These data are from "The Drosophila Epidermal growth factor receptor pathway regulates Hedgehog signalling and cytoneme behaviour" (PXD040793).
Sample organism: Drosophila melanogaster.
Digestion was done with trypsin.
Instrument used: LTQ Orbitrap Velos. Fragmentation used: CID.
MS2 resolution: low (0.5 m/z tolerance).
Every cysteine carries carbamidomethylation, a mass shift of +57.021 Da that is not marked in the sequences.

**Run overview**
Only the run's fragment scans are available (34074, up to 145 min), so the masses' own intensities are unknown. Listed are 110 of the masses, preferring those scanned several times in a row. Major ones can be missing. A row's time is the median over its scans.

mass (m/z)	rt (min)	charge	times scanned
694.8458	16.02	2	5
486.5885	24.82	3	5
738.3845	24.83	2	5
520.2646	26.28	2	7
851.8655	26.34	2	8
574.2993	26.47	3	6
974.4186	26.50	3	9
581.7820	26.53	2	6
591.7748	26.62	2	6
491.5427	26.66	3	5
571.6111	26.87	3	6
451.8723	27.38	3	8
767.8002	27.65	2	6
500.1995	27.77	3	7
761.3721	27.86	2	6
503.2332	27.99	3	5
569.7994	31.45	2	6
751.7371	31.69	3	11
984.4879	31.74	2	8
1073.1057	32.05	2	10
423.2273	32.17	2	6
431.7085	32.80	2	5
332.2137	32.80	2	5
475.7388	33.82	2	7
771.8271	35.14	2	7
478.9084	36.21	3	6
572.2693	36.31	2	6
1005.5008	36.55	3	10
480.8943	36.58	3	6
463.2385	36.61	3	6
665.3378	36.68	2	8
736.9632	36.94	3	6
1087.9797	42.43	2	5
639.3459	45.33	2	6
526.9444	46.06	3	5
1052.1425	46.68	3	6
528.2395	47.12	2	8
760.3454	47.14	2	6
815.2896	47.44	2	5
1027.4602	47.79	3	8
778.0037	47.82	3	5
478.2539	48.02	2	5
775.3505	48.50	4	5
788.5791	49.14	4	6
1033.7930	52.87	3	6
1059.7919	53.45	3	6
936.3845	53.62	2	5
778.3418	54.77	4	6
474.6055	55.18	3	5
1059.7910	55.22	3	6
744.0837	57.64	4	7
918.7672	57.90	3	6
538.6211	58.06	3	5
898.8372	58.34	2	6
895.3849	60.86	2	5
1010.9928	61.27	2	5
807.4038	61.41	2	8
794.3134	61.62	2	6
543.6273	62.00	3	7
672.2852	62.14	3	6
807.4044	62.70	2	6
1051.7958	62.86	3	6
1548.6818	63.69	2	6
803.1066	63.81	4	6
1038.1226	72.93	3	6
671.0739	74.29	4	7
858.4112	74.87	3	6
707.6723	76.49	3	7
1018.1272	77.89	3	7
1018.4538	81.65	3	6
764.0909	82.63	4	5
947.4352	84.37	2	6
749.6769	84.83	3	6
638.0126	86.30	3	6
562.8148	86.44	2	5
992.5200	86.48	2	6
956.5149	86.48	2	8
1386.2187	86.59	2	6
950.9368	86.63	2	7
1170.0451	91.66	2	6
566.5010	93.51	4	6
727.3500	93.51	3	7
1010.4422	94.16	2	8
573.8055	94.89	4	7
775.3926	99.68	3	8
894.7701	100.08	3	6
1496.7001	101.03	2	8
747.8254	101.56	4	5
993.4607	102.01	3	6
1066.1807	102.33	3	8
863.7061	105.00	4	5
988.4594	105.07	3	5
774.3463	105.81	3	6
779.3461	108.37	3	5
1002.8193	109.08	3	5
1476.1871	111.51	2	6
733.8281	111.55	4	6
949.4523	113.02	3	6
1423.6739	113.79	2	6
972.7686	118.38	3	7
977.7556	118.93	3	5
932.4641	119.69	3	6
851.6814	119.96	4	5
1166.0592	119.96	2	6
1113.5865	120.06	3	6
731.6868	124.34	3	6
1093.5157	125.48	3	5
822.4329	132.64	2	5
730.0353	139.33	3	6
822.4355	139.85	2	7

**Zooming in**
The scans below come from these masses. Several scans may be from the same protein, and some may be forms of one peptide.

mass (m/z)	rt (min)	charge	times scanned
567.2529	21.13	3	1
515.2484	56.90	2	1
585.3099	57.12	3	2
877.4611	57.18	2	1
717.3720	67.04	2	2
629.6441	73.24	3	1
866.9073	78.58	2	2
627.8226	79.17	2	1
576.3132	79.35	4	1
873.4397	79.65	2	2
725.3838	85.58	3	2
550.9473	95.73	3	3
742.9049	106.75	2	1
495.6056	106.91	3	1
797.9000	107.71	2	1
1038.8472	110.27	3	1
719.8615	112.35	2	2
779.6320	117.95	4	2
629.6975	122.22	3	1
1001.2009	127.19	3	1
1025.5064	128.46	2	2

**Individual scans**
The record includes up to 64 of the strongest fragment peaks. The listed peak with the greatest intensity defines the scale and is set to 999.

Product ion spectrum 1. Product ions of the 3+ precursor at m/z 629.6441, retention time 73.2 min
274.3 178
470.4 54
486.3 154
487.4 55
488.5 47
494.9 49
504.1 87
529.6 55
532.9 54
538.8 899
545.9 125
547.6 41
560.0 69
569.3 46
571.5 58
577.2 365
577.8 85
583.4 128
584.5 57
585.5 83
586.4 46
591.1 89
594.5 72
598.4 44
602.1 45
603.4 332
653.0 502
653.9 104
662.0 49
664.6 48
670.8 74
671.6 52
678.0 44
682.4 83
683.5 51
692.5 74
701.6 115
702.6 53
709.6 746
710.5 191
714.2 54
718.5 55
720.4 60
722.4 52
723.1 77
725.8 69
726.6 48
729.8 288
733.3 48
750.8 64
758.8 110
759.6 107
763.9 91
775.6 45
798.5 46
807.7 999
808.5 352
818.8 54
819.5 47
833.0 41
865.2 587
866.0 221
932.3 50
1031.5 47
Peaks accounted for: y(4) 486.3 | y(9)^2 545.9 | y(10)^2 603.4 | y(11)^2 653.0 | y(12)^2 709.6 | y(13)^2 758.8 | y(14)^3 538.8 | y(15)^2 865.2 | y(15)^3 577.2 | b(5) 470.4 | b(6) 583.4 | b(7) 682.4 | b(13)^2 701.6 | y(2) or b(3) 274.3 | y(14)^2 or b(15)^2 807.7 | y(4) M+1 487.4 | b(6) M+1 584.5
Possible peptides:
* GTDPVLVDDKDVM(+15.99)PDVR, probability 99%
From: Glucose-6-phosphate isomerase (Pgi, P52029)

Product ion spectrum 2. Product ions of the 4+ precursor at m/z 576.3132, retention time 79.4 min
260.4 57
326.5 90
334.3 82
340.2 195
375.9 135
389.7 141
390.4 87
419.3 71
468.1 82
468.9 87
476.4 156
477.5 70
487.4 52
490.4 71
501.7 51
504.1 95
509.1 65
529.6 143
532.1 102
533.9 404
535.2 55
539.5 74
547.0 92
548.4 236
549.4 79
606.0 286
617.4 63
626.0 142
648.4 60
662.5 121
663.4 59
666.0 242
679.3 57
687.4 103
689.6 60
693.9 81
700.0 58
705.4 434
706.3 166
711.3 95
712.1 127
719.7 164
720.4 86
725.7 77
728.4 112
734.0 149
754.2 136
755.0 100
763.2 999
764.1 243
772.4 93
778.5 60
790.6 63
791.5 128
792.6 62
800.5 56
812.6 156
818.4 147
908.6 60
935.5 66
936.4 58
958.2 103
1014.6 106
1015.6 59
Peaks accounted for: y(4) 487.4 | y(6) 687.4 | y(7) 800.5 | y(10)^2 548.4 | y(11)^2 606.0 | y(12)^2 662.5 | y(14)^2 763.2 | y(15)^2 812.6 | b(5) 532.1 | b(6) 679.3 | b(6)^2 340.2 | b(7) 778.5 | b(7)^2 389.7 | b(9)^2 490.4 | b(10)^2 547.0 | b(17)^2 908.6 | b(18)^2 958.2 | b(19)^2 1014.6 | y(19)-H2O^3 705.4 | y(13)^2 or b(20)^3 719.7
Possible peptides:
* GLHSHFVSNIDGTHLAEVLKK, probability 99%
From: Glucose-6-phosphate isomerase (Pgi, P52029)

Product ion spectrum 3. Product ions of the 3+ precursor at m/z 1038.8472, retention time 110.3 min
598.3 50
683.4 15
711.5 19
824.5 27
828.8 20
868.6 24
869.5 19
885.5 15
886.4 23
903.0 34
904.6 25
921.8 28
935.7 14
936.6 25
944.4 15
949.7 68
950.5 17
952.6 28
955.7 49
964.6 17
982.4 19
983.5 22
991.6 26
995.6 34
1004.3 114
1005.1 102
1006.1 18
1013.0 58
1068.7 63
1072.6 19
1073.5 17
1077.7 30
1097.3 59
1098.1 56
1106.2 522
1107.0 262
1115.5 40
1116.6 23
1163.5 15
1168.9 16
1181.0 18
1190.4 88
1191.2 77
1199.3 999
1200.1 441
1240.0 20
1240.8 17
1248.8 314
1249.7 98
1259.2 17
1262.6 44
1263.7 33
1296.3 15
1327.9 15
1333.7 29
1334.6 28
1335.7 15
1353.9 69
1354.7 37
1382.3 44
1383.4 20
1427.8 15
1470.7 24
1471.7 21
Peaks accounted for: y(5) 598.3 | y(7) 824.5 | y(8) 952.6 | y(9) 1115.5 | y(10) 1262.6 | y(11) 1333.7 | y(18)^2 1013.0 | y(19)^2 1077.7 | y(20)^2 1106.2 | y(21)^2 1199.3 | y(22)^2 1248.8 | y(24)^2 1353.9 | y(25)^2 1382.3 | b(8) 904.6 | b(8)-H2O 886.4 | y(18)-H2O^2 or y(18)-NH3^2 1004.3 | y(21)-H2O^2 or y(21)-NH3^2 1190.4 | y(9) M+1 1116.6 | y(10) M+1 1263.7 | y(11) M+1 1334.6
Possible peptides:
* YSTGPIVWGEPGTNGQHAFYQLIHQGTR, probability 99%
From: Glucose-6-phosphate isomerase (Pgi, P52029)

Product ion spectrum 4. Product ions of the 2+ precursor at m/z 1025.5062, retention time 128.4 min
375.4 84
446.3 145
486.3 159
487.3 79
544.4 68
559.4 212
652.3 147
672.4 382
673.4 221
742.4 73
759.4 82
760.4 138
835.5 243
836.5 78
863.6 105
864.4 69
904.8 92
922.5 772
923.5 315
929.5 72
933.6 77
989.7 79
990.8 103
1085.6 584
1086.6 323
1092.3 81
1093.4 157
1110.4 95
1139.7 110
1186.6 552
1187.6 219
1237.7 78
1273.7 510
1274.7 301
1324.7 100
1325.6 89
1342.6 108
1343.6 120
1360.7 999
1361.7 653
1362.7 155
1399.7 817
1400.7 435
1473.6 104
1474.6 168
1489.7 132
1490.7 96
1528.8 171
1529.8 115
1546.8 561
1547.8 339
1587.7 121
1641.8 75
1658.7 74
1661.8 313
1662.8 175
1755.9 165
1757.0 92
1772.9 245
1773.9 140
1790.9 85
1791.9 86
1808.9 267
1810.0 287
Peaks accounted for: y(3) 375.4 | y(4) 446.3 | y(5) 559.4 | y(6) 672.4 | y(7) 835.5 | y(8) 922.5 | y(9) 1085.6 | y(10) 1186.6 | y(11) 1273.7 | y(12) 1360.7 | y(13) 1489.7 | y(14) 1546.8 | y(15) 1661.8 | y(16) 1808.9 | b(16) 1790.9 | y(12)-H2O 1342.6 | y(12)-NH3 1343.6 | y(14)-H2O 1528.8 | b(4)-H2O 486.3 | b(5)-NH3 544.4 | b(7)-H2O 759.4 | b(7)-NH3 760.4 | b(10)-H2O 1110.4 | b(13)-H2O 1473.6 | b(13)-NH3 1474.6 | b(14)-NH3 1587.7 | b(15)-NH3 1658.7 | b(16)-H2O 1772.9 | y(8) M+1 923.5 | y(9) M+1 1086.6 | y(10) M+1 1187.6 | y(11) M+1 1274.7 | y(12) M+1 1361.7 | y(13) M+1 1490.7 | y(14) M+1 1547.8 | y(15) M+1 1662.8 | b(16)-H2O M+1 1773.9 | b(16) M+1 1791.9 | y(16) M+1 1810.0
Possible peptides:
* QLFDGESSTYSYLLADLK, probability 99%
From: Persulfide dioxygenase ETHE1, mitochondrial (CG30022;CG30023, Q86PD3)

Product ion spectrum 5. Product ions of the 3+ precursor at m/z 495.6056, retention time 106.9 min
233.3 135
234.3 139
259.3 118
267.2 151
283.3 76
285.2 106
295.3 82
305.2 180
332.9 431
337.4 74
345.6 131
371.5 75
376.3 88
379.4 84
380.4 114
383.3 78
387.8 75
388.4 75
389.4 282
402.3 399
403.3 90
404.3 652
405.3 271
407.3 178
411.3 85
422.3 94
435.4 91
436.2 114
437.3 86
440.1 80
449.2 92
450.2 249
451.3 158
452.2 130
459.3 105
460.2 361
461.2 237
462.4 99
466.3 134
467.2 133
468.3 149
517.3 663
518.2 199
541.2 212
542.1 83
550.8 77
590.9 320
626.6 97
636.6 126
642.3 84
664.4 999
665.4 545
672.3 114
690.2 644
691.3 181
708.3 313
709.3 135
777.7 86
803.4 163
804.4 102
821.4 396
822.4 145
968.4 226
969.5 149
Peaks accounted for: y(2) 234.3 | y(3) 305.2 | y(4) 404.3 | y(5) 517.3 | y(5)^2 259.3 | y(6) 664.4 | y(6)^2 332.9 | y(7)^2 389.4 | y(11)^2 636.6 | b(6) 708.3 | b(7) 821.4 | b(7)^2 411.3 | b(8) 968.4 | b(9)^2 541.2 | b(10)^2 590.9 | b(7)-H2O^2 402.3 | y(5) M+1 518.2 | y(6) M+1 665.4 | b(6) M+1 709.3 | b(7) M+1 822.4 | b(8) M+1 969.5
Possible peptides:
* VNYETTLFIVASK, probability 99%
From: Glucose-6-phosphate isomerase (Pgi, P52029)

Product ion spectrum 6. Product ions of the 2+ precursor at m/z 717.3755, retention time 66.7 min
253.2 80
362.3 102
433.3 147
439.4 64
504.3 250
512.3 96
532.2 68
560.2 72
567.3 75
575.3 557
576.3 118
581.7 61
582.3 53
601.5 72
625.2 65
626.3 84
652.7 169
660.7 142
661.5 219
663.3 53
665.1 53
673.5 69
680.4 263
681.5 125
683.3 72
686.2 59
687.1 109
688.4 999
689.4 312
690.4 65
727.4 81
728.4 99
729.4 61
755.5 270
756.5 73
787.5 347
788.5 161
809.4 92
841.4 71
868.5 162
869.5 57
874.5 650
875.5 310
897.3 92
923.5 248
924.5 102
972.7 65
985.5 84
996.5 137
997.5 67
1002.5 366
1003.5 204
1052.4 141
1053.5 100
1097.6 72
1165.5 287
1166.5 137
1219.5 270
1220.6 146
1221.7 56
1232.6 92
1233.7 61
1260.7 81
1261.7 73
Peaks accounted for: y(4) 362.3 | y(5) 433.3 | y(6) 504.3 | y(7) 575.3 | y(8) 688.4 | y(9) 787.5 | y(10) 874.5 | y(11) 1002.5 | y(13) 1219.5 | y(14)^2 660.7 | b(5) 560.2 | y(11)-NH3 985.5 | b(7)-H2O 728.4 | b(8)-H2O 841.4 | a(5) 532.2 | y(7) M+1 576.3 | y(8) M+1 689.4 | y(9) M+1 788.5 | y(10) M+1 875.5 | y(11) M+1 1003.5 | y(13) M+1 1220.6
Possible peptides:
* LTGCQSVIAAASGAK, probability 99%
From: Persulfide dioxygenase ETHE1, mitochondrial (CG30022;CG30023, Q86PD3)

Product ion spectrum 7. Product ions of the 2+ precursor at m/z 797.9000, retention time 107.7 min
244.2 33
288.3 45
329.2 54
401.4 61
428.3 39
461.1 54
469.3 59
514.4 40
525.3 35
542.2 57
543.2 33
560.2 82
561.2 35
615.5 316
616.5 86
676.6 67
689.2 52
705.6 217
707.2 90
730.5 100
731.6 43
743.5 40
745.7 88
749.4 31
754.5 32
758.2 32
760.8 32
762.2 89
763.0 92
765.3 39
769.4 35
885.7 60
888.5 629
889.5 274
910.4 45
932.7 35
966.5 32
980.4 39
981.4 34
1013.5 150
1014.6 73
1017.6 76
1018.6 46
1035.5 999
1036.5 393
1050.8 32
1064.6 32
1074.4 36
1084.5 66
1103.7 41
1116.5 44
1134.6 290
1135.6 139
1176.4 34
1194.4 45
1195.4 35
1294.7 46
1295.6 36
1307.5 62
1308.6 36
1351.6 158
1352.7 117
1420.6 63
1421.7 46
Peaks accounted for: y(2) 288.3 | y(4) 514.4 | y(5) 615.5 | y(6) 730.5 | y(8) 888.5 | y(9) 1035.5 | y(10) 1134.6 | y(11) 1294.7 | y(12) 1351.6 | b(2) 244.2 | b(4) 461.1 | b(5) 560.2 | b(6) 707.2 | b(9) 980.4 | b(11) 1194.4 | b(12) 1307.5 | b(13) 1420.6 | y(7)-H2O 769.4 | y(9)-H2O 1017.6 | y(10)-H2O 1116.5 | b(5)-H2O 542.2 | b(6)-H2O 689.2 | b(11)-H2O 1176.4 | b(5) M+1 561.2 | y(5) M+1 616.5 | y(6) M+1 731.6 | y(8) M+1 889.5 | y(9) M+1 1036.5 | y(10) M+1 1135.6 | b(11) M+1 1195.4 | y(11) M+1 1295.6 | b(12) M+1 1308.6 | y(12) M+1 1352.7 | b(13) M+1 1421.7
Possible peptides:
* DQGCVFTGDTLLIR, probability 99%
From: Persulfide dioxygenase ETHE1, mitochondrial (CG30022;CG30023, Q86PD3)

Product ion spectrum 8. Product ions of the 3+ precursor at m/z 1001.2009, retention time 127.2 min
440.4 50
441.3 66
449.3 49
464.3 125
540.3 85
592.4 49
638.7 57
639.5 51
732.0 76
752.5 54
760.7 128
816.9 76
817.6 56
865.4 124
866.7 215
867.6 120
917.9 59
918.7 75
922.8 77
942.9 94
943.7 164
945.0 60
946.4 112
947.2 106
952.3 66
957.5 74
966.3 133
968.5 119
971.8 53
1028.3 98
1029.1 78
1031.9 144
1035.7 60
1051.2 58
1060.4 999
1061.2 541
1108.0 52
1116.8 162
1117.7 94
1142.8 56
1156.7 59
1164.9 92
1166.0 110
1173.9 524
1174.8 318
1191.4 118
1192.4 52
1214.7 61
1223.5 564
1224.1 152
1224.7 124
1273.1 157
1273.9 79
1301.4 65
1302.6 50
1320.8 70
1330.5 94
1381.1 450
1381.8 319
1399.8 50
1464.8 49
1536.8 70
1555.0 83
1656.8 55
Peaks accounted for: y(4) 464.3 | y(5) 592.4 | y(13)^2 732.0 | y(14)^2 760.7 | y(15)^2 816.9 | y(17)^2 917.9 | y(18)^2 946.4 | y(20)^2 1031.9 | y(21)^2 1060.4 | y(22)^2 1116.8 | y(23)^2 1173.9 | y(24)^2 1223.5 | y(25)^2 1273.1 | y(26)^2 1330.5 | y(27)^2 1381.1 | b(27)^2 1399.8 | y(21)-H2O^2 1051.2 | y(23)-H2O^2 1164.9 | b(4)-NH3 441.3 | b(5)-NH3 540.3 | b(10)-H2O 1035.7 | b(15)-H2O 1464.8 | b(8)-H2O or y(16)-H2O^2 865.4 | b(18)-H2O^2 or b(8)-NH3 866.7
Possible peptides:
* QITDVVNIGIGGSDLGPLM(+15.99)VTEALKPYGK, probability 99%
From: Glucose-6-phosphate isomerase (Pgi, P52029)

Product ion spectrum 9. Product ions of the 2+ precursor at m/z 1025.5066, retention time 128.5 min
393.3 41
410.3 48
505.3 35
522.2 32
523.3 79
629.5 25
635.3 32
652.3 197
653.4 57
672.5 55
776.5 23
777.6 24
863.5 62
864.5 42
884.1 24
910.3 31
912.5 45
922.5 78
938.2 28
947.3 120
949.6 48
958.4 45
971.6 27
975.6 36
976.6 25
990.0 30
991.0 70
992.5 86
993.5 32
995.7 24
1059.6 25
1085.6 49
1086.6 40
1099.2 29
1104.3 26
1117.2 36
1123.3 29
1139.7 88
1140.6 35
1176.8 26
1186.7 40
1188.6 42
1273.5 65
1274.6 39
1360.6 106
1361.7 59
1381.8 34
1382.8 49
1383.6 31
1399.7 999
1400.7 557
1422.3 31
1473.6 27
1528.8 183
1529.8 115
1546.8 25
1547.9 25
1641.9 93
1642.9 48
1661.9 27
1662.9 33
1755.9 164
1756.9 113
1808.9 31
Same precursor as scan 4 and at about the same time. Recurring here: that scan's y(8), y(9), y(10), y(14), y(15) and y(16).
Peaks accounted for: y(8) 922.5 | y(9) 1085.6 | y(10) 1186.7 | y(14) 1546.8 | y(15) 1661.9 | y(16) 1808.9 | y(14)-H2O 1528.8 | b(9)-H2O 947.3 | b(13)-H2O 1473.6 | y(12) or b(12)-H2O 1360.6 | y(9) M+1 1086.6 | y(14)-H2O M+1 1529.8 | y(14) M+1 1547.9 | y(15) M+1 1662.9
Possible peptides:
* QLFDGESSTYSYLLADLK, probability 99%
From: Persulfide dioxygenase ETHE1, mitochondrial (CG30022;CG30023, Q86PD3)

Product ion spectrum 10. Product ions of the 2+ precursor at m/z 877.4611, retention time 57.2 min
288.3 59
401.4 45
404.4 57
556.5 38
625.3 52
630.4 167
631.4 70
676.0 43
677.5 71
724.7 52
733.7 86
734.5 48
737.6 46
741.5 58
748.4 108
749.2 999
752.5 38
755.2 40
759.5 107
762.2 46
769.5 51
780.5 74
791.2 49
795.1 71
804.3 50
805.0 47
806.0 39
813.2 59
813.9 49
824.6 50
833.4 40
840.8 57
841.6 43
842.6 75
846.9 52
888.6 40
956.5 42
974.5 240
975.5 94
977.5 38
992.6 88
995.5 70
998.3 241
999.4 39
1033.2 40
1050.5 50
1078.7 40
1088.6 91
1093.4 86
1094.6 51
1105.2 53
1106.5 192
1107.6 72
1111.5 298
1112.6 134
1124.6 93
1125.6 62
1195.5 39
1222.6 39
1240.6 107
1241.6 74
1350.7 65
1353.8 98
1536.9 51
Peaks accounted for: y(4) 404.4 | y(6) 630.4 | y(7) 759.5 | y(9) 974.5 | y(10) 1111.5 | y(11) 1240.6 | y(12) 1353.8 | y(12)^2 677.5 | y(13)^2 733.7 | b(6) 780.5 | b(8) 995.5 | b(9) 1124.6 | b(11) 1350.7 | b(13) 1536.9 | y(9)-H2O 956.5 | y(11)-H2O 1222.6 | b(5)-H2O 625.3 | b(8)-H2O 977.5 | b(9)-H2O 1106.5 | a(6) 752.5 | y(6) M+1 631.4 | y(9) M+1 975.5 | y(10) M+1 1112.6 | b(9) M+1 1125.6 | y(11) M+1 1241.6
Possible peptides:
* TWLLEHSKEPESVAK, probability 99%
From: Glucose-6-phosphate isomerase (Pgi, P52029)

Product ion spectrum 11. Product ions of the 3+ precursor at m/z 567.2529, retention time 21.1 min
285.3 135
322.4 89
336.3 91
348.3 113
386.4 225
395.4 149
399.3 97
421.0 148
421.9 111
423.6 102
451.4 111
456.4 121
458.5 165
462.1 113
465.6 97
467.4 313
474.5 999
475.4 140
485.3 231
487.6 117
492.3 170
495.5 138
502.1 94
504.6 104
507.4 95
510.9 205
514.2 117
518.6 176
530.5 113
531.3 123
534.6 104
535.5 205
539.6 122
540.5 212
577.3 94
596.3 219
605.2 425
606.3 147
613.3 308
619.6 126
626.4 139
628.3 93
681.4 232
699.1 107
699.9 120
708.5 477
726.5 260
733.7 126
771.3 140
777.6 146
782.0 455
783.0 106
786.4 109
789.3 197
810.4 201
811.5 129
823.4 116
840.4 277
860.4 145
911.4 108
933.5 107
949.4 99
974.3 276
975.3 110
Peaks accounted for: y(4) 485.3 | y(5) 613.3 | y(6) 726.5 | y(7) 840.4 | y(7)^2 421.0 | y(8) 911.4 | y(8)^2 456.4 | y(11)^2 628.3 | y(12)^2 708.5 | y(13)^2 782.0 | b(4) 605.2 | b(6) 789.3 | b(7) 860.4 | b(8) 974.3 | b(13)^2 777.6 | y(5)-NH3 596.3 | b(6)-H2O 771.3 | b(4) M+1 606.3 | b(8) M+1 975.3
Possible peptides:
* HFCCPSANIQHNSK, probability 99%
From: Serine protease grass (grass, Q9VB68)

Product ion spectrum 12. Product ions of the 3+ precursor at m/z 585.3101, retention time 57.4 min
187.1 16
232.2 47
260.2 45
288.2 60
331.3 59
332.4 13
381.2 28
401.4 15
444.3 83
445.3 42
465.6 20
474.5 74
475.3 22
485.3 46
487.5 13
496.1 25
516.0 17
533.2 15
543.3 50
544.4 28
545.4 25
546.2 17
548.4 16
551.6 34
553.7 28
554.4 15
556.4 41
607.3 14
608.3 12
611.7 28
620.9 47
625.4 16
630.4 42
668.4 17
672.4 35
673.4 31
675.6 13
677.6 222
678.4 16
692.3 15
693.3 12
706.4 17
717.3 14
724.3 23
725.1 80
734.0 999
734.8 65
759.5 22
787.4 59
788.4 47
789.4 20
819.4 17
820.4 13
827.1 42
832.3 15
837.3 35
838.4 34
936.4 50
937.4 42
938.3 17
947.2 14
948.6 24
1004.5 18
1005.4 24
Same neutral mass as scan 10, at another charge and at about the same time. The peaks in common include that scan's y(6), y(7), y(12)^2 and y(13)^2.
Peaks accounted for: y(6) 630.4 | y(7) 759.5 | y(8)^2 444.3 | y(10)^2 556.4 | y(11)^2 620.9 | y(12)^2 677.6 | y(13)^2 734.0 | y(14)^2 827.1 | b(2) 288.2 | y(13)-H2O^2 725.1 | a(2) 260.2
Possible peptides:
* TWLLEHSKEPESVAK, probability 99%
From: Glucose-6-phosphate isomerase (Pgi, P52029)

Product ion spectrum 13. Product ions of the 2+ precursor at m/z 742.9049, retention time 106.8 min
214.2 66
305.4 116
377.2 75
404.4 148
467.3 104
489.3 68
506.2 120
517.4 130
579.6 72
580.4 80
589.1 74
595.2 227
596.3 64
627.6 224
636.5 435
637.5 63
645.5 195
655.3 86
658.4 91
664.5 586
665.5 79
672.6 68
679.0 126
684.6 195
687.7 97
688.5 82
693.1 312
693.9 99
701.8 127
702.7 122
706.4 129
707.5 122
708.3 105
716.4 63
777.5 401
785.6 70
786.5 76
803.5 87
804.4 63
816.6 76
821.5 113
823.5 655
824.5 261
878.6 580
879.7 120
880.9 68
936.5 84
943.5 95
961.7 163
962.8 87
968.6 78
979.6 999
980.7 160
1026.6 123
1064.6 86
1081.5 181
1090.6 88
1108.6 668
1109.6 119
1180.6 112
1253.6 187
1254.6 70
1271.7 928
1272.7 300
Same neutral mass as scan 5, in a different charge state and at about the same time. Shared peaks include that scan's b(7), b(8), y(4), y(5), y(6) and y(11)^2.
Peaks accounted for: y(4) 404.4 | y(5) 517.4 | y(6) 664.5 | y(7) 777.5 | y(8) 878.6 | y(9) 979.6 | y(10) 1108.6 | y(11) 1271.7 | y(11)^2 636.5 | b(2) 214.2 | b(3) 377.2 | b(4) 506.2 | b(7) 821.5 | b(8) 968.6 | b(9) 1081.5 | b(10) 1180.6 | y(11)-H2O^2 627.6 | y(12)-H2O^2 684.6 | b(4)-NH3 489.3 | b(5)-H2O 589.1 | b(7)-H2O 803.5 | b(9)-NH3 1064.6 | y(6) M+1 665.5 | y(8) M+1 879.7 | y(9) M+1 980.7 | y(10) M+1 1109.6 | y(11) M+1 1272.7
Possible peptides:
* VNYETTLFIVASK, probability 99%
From: Glucose-6-phosphate isomerase (Pgi, P52029)

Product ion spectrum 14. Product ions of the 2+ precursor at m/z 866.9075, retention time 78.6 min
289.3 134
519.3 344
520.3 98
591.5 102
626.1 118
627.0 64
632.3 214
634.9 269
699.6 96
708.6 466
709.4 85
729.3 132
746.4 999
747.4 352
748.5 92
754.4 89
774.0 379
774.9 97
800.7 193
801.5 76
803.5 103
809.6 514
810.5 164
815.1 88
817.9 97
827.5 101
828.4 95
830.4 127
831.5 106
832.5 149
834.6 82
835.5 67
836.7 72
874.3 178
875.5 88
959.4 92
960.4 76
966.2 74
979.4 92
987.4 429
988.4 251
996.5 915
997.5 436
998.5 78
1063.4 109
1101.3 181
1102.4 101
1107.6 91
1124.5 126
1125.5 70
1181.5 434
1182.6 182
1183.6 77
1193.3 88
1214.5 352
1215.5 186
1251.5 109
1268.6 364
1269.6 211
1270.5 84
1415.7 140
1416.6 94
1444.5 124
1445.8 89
Peaks accounted for: y(2) 289.3 | y(4) 519.3 | y(5) 632.3 | y(6) 746.4 | y(8) 996.5 | y(9) 1124.5 | y(10) 1181.5 | y(10)^2 591.5 | y(11) 1268.6 | y(11)^2 634.9 | y(12) 1415.7 | y(12)^2 708.6 | y(13)^2 774.0 | y(14)^2 809.6 | b(8) 874.3 | b(9) 987.4 | b(10) 1101.3 | b(11) 1214.5 | b(13) 1444.5 | y(6)-NH3 729.3 | y(8)-NH3 979.4 | y(11)-NH3 1251.5 | a(9) 959.4 | y(4) M+1 520.3 | y(6) M+1 747.4 | b(8) M+1 875.5 | b(9) M+1 988.4 | y(8) M+1 997.5 | b(10) M+1 1102.4 | y(9) M+1 1125.5 | y(10) M+1 1182.6 | b(11) M+1 1215.5 | y(11) M+1 1269.6 | y(12) M+1 1416.6
Possible peptides:
* DAMFSGQHINITENR, probability 99%
From: Glucose-6-phosphate isomerase (Pgi, P52029)

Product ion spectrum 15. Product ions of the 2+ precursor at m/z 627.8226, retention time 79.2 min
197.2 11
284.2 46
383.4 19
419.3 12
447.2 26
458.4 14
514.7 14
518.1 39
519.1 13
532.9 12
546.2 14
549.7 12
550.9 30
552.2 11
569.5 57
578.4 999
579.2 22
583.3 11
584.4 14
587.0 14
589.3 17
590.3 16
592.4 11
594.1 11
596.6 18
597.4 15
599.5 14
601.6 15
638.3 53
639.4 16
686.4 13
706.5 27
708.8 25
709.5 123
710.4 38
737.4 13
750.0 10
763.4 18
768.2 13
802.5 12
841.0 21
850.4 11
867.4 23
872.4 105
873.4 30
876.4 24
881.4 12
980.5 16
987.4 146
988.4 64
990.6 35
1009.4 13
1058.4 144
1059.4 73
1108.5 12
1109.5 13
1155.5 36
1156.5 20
Peaks accounted for: y(5) 638.3 | y(6) 709.5 | y(7) 872.4 | y(8) 987.4 | y(9) 1058.4 | y(10) 1155.5 | y(10)^2 578.4 | b(8) 867.4 | a(5) 518.1 | y(5) M+1 639.4 | y(6) M+1 710.4 | y(7) M+1 873.4 | y(8) M+1 988.4 | y(9) M+1 1059.4 | y(10) M+1 1156.5
Possible peptides:
* VPADYASYLQK, probability 99%
From: Serine protease grass (grass, Q9VB68)

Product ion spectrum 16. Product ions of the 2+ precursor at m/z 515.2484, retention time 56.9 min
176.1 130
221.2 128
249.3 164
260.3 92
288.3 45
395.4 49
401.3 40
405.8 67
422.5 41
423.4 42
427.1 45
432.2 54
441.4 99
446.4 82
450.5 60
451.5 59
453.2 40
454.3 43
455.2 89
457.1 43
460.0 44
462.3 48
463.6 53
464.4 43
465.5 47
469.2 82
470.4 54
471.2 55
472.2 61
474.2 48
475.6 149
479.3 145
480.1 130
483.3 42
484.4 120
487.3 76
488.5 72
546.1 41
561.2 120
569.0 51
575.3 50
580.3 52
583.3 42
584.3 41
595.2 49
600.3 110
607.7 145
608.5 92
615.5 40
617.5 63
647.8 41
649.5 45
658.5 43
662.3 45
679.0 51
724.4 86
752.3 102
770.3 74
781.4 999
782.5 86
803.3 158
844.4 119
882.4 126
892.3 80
Peaks accounted for: y(2) 260.3 | y(4) 446.4 | y(5) 561.2 | y(6) 724.4 | y(7) 781.4 | y(8) 882.4 | b(4) 469.2 | b(7) 770.3 | b(7)-H2O 752.3 | a(2) 221.2 | y(7) M+1 782.5
Possible peptides:
* FTGYDADLK, probability 99%
From: GH11113p (Galk, Q95U34)

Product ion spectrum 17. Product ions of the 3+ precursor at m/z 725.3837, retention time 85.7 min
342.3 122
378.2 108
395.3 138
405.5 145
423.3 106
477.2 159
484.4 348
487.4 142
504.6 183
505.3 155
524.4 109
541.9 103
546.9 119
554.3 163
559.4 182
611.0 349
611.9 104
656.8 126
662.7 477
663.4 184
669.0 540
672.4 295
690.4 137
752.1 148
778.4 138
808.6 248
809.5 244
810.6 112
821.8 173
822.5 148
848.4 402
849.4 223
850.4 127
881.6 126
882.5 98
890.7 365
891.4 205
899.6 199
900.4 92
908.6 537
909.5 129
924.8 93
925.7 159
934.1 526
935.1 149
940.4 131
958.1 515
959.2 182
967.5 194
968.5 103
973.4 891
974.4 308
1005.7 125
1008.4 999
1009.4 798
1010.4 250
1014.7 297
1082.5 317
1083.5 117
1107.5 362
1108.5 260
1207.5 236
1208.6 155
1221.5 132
Compared with scan 2, the neutral mass is about 128.09 Da lighter. Shared peaks include scan 2's b(7), b(10)^2, b(17)^2, b(18)^2 and b(19)^2. Shifted by that mass, divided by the ion's charge: scan 2's y(6) to 559.4 (y(5) here), y(7) to 672.4 (y(6) here), y(10)^2 to 484.4 (y(9)^2 here), y(11)^2 to 541.9 (y(10)^2 here).
Peaks accounted for: y(5) 559.4 | y(6) 672.4 | y(7)^2 405.5 | y(9) 967.5 | y(9)^2 484.4 | y(10) 1082.5 | y(10)^2 541.9 | y(15)^2 821.8 | y(16)^2 890.7 | y(17)^2 934.1 | y(18)^3 669.0 | b(4) 395.3 | b(7) 778.4 | b(10)^2 546.9 | b(11) 1207.5 | b(14)^2 752.1 | b(15)^2 808.6 | b(17)^2 908.6 | b(18)^2 958.1 | b(19)^2 1014.7 | y(3)-NH3 342.3 | b(17)-H2O^2 899.6 | b(19)-H2O^2 1005.7 | y(9) M+1 968.5 | y(10) M+1 1083.5 | b(11) M+1 1208.6
Possible peptides:
* GLHSHFVSNIDGTHLAEVLK, probability 99%
From: Glucose-6-phosphate isomerase (Pgi, P52029)

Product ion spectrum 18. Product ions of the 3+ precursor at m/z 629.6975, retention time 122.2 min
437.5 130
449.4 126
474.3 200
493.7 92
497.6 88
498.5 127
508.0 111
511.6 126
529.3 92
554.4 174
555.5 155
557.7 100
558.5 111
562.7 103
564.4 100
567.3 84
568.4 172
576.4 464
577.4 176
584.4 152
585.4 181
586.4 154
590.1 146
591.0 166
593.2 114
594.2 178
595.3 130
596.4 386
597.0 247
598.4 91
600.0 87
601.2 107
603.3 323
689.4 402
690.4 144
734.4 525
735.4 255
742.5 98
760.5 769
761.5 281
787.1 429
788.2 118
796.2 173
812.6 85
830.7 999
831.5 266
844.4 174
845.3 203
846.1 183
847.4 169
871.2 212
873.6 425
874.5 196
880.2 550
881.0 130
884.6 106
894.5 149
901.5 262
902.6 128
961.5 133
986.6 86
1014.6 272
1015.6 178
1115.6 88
Peaks accounted for: y(4) 576.4 | y(5) 689.4 | y(6) 760.5 | y(7) 873.6 | y(8) 986.6 | y(9)^2 529.3 | y(14)^2 787.1 | y(15)^2 830.7 | y(16)^2 880.2 | b(9) 901.5 | b(10)^2 508.0 | b(11)^2 564.4 | b(12)^2 600.0 | b(16)^2 or y(16)-H2O^2 871.2 | y(4) M+1 577.4 | y(5) M+1 690.4 | y(6) M+1 761.5 | y(7) M+1 874.5 | b(9) M+1 902.6
Possible peptides:
* KVSPFTLGALIALYEHK, probability 99%
From: Glucose-6-phosphate isomerase (Pgi, P52029)

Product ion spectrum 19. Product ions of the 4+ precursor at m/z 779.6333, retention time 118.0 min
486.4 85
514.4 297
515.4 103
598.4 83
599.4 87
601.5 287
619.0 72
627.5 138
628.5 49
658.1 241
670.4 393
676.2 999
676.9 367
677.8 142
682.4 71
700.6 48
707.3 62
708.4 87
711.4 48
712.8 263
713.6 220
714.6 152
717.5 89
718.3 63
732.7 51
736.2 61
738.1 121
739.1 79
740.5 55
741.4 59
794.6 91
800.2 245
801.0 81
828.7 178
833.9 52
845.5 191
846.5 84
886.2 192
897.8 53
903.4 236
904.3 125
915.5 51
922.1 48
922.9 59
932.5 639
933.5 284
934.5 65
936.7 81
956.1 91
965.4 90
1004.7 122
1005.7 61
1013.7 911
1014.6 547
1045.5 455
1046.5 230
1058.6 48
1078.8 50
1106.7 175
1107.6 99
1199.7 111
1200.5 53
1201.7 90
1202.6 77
Against scan 3, the neutral mass is about 0.98 Da heavier. Recurring here: scan 3's y(5), y(20)^2 and y(21)^2.
Peaks accounted for: y(5) 598.4 | y(6) 711.4 | y(14)^2 828.7 | y(15)^2 886.2 | y(16)^2 936.7 | y(17)^2 965.4 | y(18)^2 1013.7 | y(18)^3 676.2 | y(20)^2 1106.7 | y(20)^3 738.1 | y(21)^2 1199.7 | y(24)^3 903.4 | y(21)^3 or y(13)^2 800.2 | y(26)^3 or y(17)-H2O^2 956.1
Possible peptides:
* YSTGPIVWGEPGTN(+0.98)GQHAFYQLIHQGTR, probability 70%
* YSTGPIVWGEPGTNGQ(+0.98)HAFYQLIHQGTR, probability 10%
* YSTGPIVWGEPGTNGQHAFYQ(+0.98)LIHQGTR, probability 10%
These differ only in where the modification sits.
From: Glucose-6-phosphate isomerase (Pgi, P52029)

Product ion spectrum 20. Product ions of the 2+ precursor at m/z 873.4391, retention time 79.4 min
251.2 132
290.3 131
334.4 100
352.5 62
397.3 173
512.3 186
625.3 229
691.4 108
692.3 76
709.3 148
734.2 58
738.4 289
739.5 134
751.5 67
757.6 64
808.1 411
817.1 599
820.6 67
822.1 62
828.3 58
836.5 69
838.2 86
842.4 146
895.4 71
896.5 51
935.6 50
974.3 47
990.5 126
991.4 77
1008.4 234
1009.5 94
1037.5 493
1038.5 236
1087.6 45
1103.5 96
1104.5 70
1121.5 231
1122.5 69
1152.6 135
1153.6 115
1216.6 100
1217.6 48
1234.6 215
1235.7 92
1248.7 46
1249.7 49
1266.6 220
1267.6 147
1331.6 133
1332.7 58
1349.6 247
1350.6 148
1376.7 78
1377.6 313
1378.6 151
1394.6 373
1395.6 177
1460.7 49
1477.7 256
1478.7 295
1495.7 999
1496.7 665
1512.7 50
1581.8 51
Peaks accounted for: y(3) 397.3 | y(4) 512.3 | y(5) 625.3 | y(6) 738.4 | y(9) 1037.5 | y(10) 1152.6 | y(11) 1266.6 | y(12) 1394.6 | y(13) 1495.7 | y(14)^2 817.1 | b(2) 251.2 | b(6) 709.3 | b(8) 895.4 | b(9) 1008.4 | b(10) 1121.5 | b(11) 1234.6 | b(12) 1349.6 | b(13) 1512.7 | y(11)-H2O 1248.7 | y(11)-NH3 1249.7 | y(12)-H2O 1376.7 | y(13)-H2O 1477.7 | y(13)-NH3 1478.7 | y(14)-H2O^2 808.1 | b(6)-H2O 691.4 | b(9)-H2O 990.5 | b(10)-H2O 1103.5 | b(11)-H2O 1216.6 | b(12)-H2O 1331.6 | b(14)-H2O 1581.8 | y(6) M+1 739.5 | b(8) M+1 896.5 | b(9) M+1 1009.5 | y(9) M+1 1038.5 | b(10) M+1 1122.5 | y(10) M+1 1153.6 | b(11) M+1 1235.7 | y(11) M+1 1267.6 | b(12) M+1 1350.6 | y(12) M+1 1395.6 | y(13) M+1 1496.7
Possible peptides:
* LHTQNDGEILLDYSK, probability 99%
From: Glucose-6-phosphate isomerase (Pgi, P52029)

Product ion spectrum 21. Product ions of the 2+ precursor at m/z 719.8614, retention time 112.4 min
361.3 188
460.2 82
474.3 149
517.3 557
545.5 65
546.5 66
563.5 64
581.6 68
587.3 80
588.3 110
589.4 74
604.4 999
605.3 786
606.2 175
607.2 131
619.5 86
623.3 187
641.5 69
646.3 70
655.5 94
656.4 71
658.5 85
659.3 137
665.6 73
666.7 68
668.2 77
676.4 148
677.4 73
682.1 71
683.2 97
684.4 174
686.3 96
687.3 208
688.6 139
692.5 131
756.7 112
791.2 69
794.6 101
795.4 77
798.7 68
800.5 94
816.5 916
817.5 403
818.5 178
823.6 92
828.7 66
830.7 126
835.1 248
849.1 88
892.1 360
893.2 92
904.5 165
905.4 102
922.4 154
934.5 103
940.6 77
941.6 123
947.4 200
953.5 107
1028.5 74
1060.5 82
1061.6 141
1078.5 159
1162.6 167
Peaks accounted for: y(2) 361.3 | y(3) 460.2 | y(4) 517.3 | y(5) 604.4 | y(7) 816.5 | y(8) 947.4 | y(9) 1061.6 | y(10) 1162.6 | y(11)^2 655.5 | b(5) 623.3 | b(8) 922.4 | b(10) 1078.5 | y(5)-NH3 587.3 | y(11)-H2O^2 646.3 | b(8)-H2O 904.5 | b(10)-H2O 1060.5 | b(4)-H2O or y(8)^2 474.3 | y(7) M+1 817.5
Possible peptides:
* EFTNMVISGVWR, probability 99%
From: Glucose-6-phosphate isomerase (Pgi, P52029)

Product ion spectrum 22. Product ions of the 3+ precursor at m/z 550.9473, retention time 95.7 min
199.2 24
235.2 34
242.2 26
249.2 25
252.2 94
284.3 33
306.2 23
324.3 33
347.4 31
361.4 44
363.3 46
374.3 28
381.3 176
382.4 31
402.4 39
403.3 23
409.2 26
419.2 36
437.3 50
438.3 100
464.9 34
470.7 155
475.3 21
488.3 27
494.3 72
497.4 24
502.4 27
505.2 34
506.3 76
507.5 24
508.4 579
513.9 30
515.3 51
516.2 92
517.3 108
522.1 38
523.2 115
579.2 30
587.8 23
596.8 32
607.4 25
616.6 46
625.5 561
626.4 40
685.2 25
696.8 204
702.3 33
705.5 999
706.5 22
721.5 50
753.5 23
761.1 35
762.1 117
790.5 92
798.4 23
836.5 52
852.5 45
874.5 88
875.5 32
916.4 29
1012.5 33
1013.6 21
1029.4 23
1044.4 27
Peaks accounted for: y(2) 284.3 | y(3) 381.3 | y(4) 494.3 | y(5) 607.4 | y(6) 721.5 | y(7) 836.5 | y(8)^2 475.3 | y(11)^2 625.5 | y(12)^2 705.5 | y(12)^3 470.7 | y(13)^2 762.1 | y(13)^3 508.4 | y(14)^2 790.5 | b(3) 242.2 | b(4) 402.4 | b(7) 702.3 | b(10) 1044.4 | b(10)^2 523.2 | y(3)-H2O 363.3 | y(3) M+1 382.4
Possible peptides:
* AGLCGNELDNLLPHK, probability 99%
From: Glucose-6-phosphate isomerase (Pgi, P52029)

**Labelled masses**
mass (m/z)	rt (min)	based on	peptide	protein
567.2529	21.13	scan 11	HFCCPSANIQHNSK	grass
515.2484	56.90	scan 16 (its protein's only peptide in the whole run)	FTGYDADLK	Galk (rests on one peptide)
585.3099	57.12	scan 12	TWLLEHSKEPESVAK	Pgi
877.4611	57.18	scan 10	TWLLEHSKEPESVAK	Pgi
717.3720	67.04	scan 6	LTGCQSVIAAASGAK	Persulfide dioxygenase ETHE1, mitochondrial (Q86PD3)
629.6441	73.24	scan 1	GTDPVLVDDKDVM(+15.99)PDVR	Pgi
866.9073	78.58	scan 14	DAMFSGQHINITENR	Pgi
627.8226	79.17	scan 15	VPADYASYLQK	grass
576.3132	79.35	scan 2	GLHSHFVSNIDGTHLAEVLKK	Pgi
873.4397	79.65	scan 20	LHTQNDGEILLDYSK	Pgi
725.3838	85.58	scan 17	GLHSHFVSNIDGTHLAEVLK	Pgi
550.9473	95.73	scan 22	AGLCGNELDNLLPHK	Pgi
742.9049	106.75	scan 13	VNYETTLFIVASK	Pgi
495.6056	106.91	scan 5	VNYETTLFIVASK	Pgi
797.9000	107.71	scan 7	DQGCVFTGDTLLIR	Persulfide dioxygenase ETHE1, mitochondrial (Q86PD3)
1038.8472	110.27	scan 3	YSTGPIVWGEPGTNGQHAFYQLIHQGTR	Pgi
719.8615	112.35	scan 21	EFTNMVISGVWR	Pgi
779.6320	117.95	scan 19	YSTGPIVWGEPGTN(+0.98)GQHAFYQLIHQGTR (site uncertain)	Pgi
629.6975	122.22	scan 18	KVSPFTLGALIALYEHK	Pgi
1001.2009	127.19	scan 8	QITDVVNIGIGGSDLGPLM(+15.99)VTEALKPYGK	Pgi
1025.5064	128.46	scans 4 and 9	QLFDGESSTYSYLLADLK	Persulfide dioxygenase ETHE1, mitochondrial (Q86PD3)

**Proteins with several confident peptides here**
- Scans 1, 2, 3, 5, 8, 10, 12, 13, 14, 17, 18, 19, 20, 21 and 22: 12 peptides of Glucose-6-phosphate isomerase (Pgi, P52029). These scans cover residues 48-62, 87-101, 112-128, 136-147, 153-215, 231-245, 377-404, 456-470 and 485-501 of its 558 residues.
- Scans 4, 6, 7 and 9: 3 peptides of Persulfide dioxygenase ETHE1, mitochondrial (CG30022;CG30023, Q86PD3). These scans cover residues 52-69, 119-133 and 170-183 of its 279 residues.
- Scans 11 and 15: 2 peptides of Serine protease grass (grass, Q9VB68). These scans cover residues 65-75 and 86-99 of its 377 residues.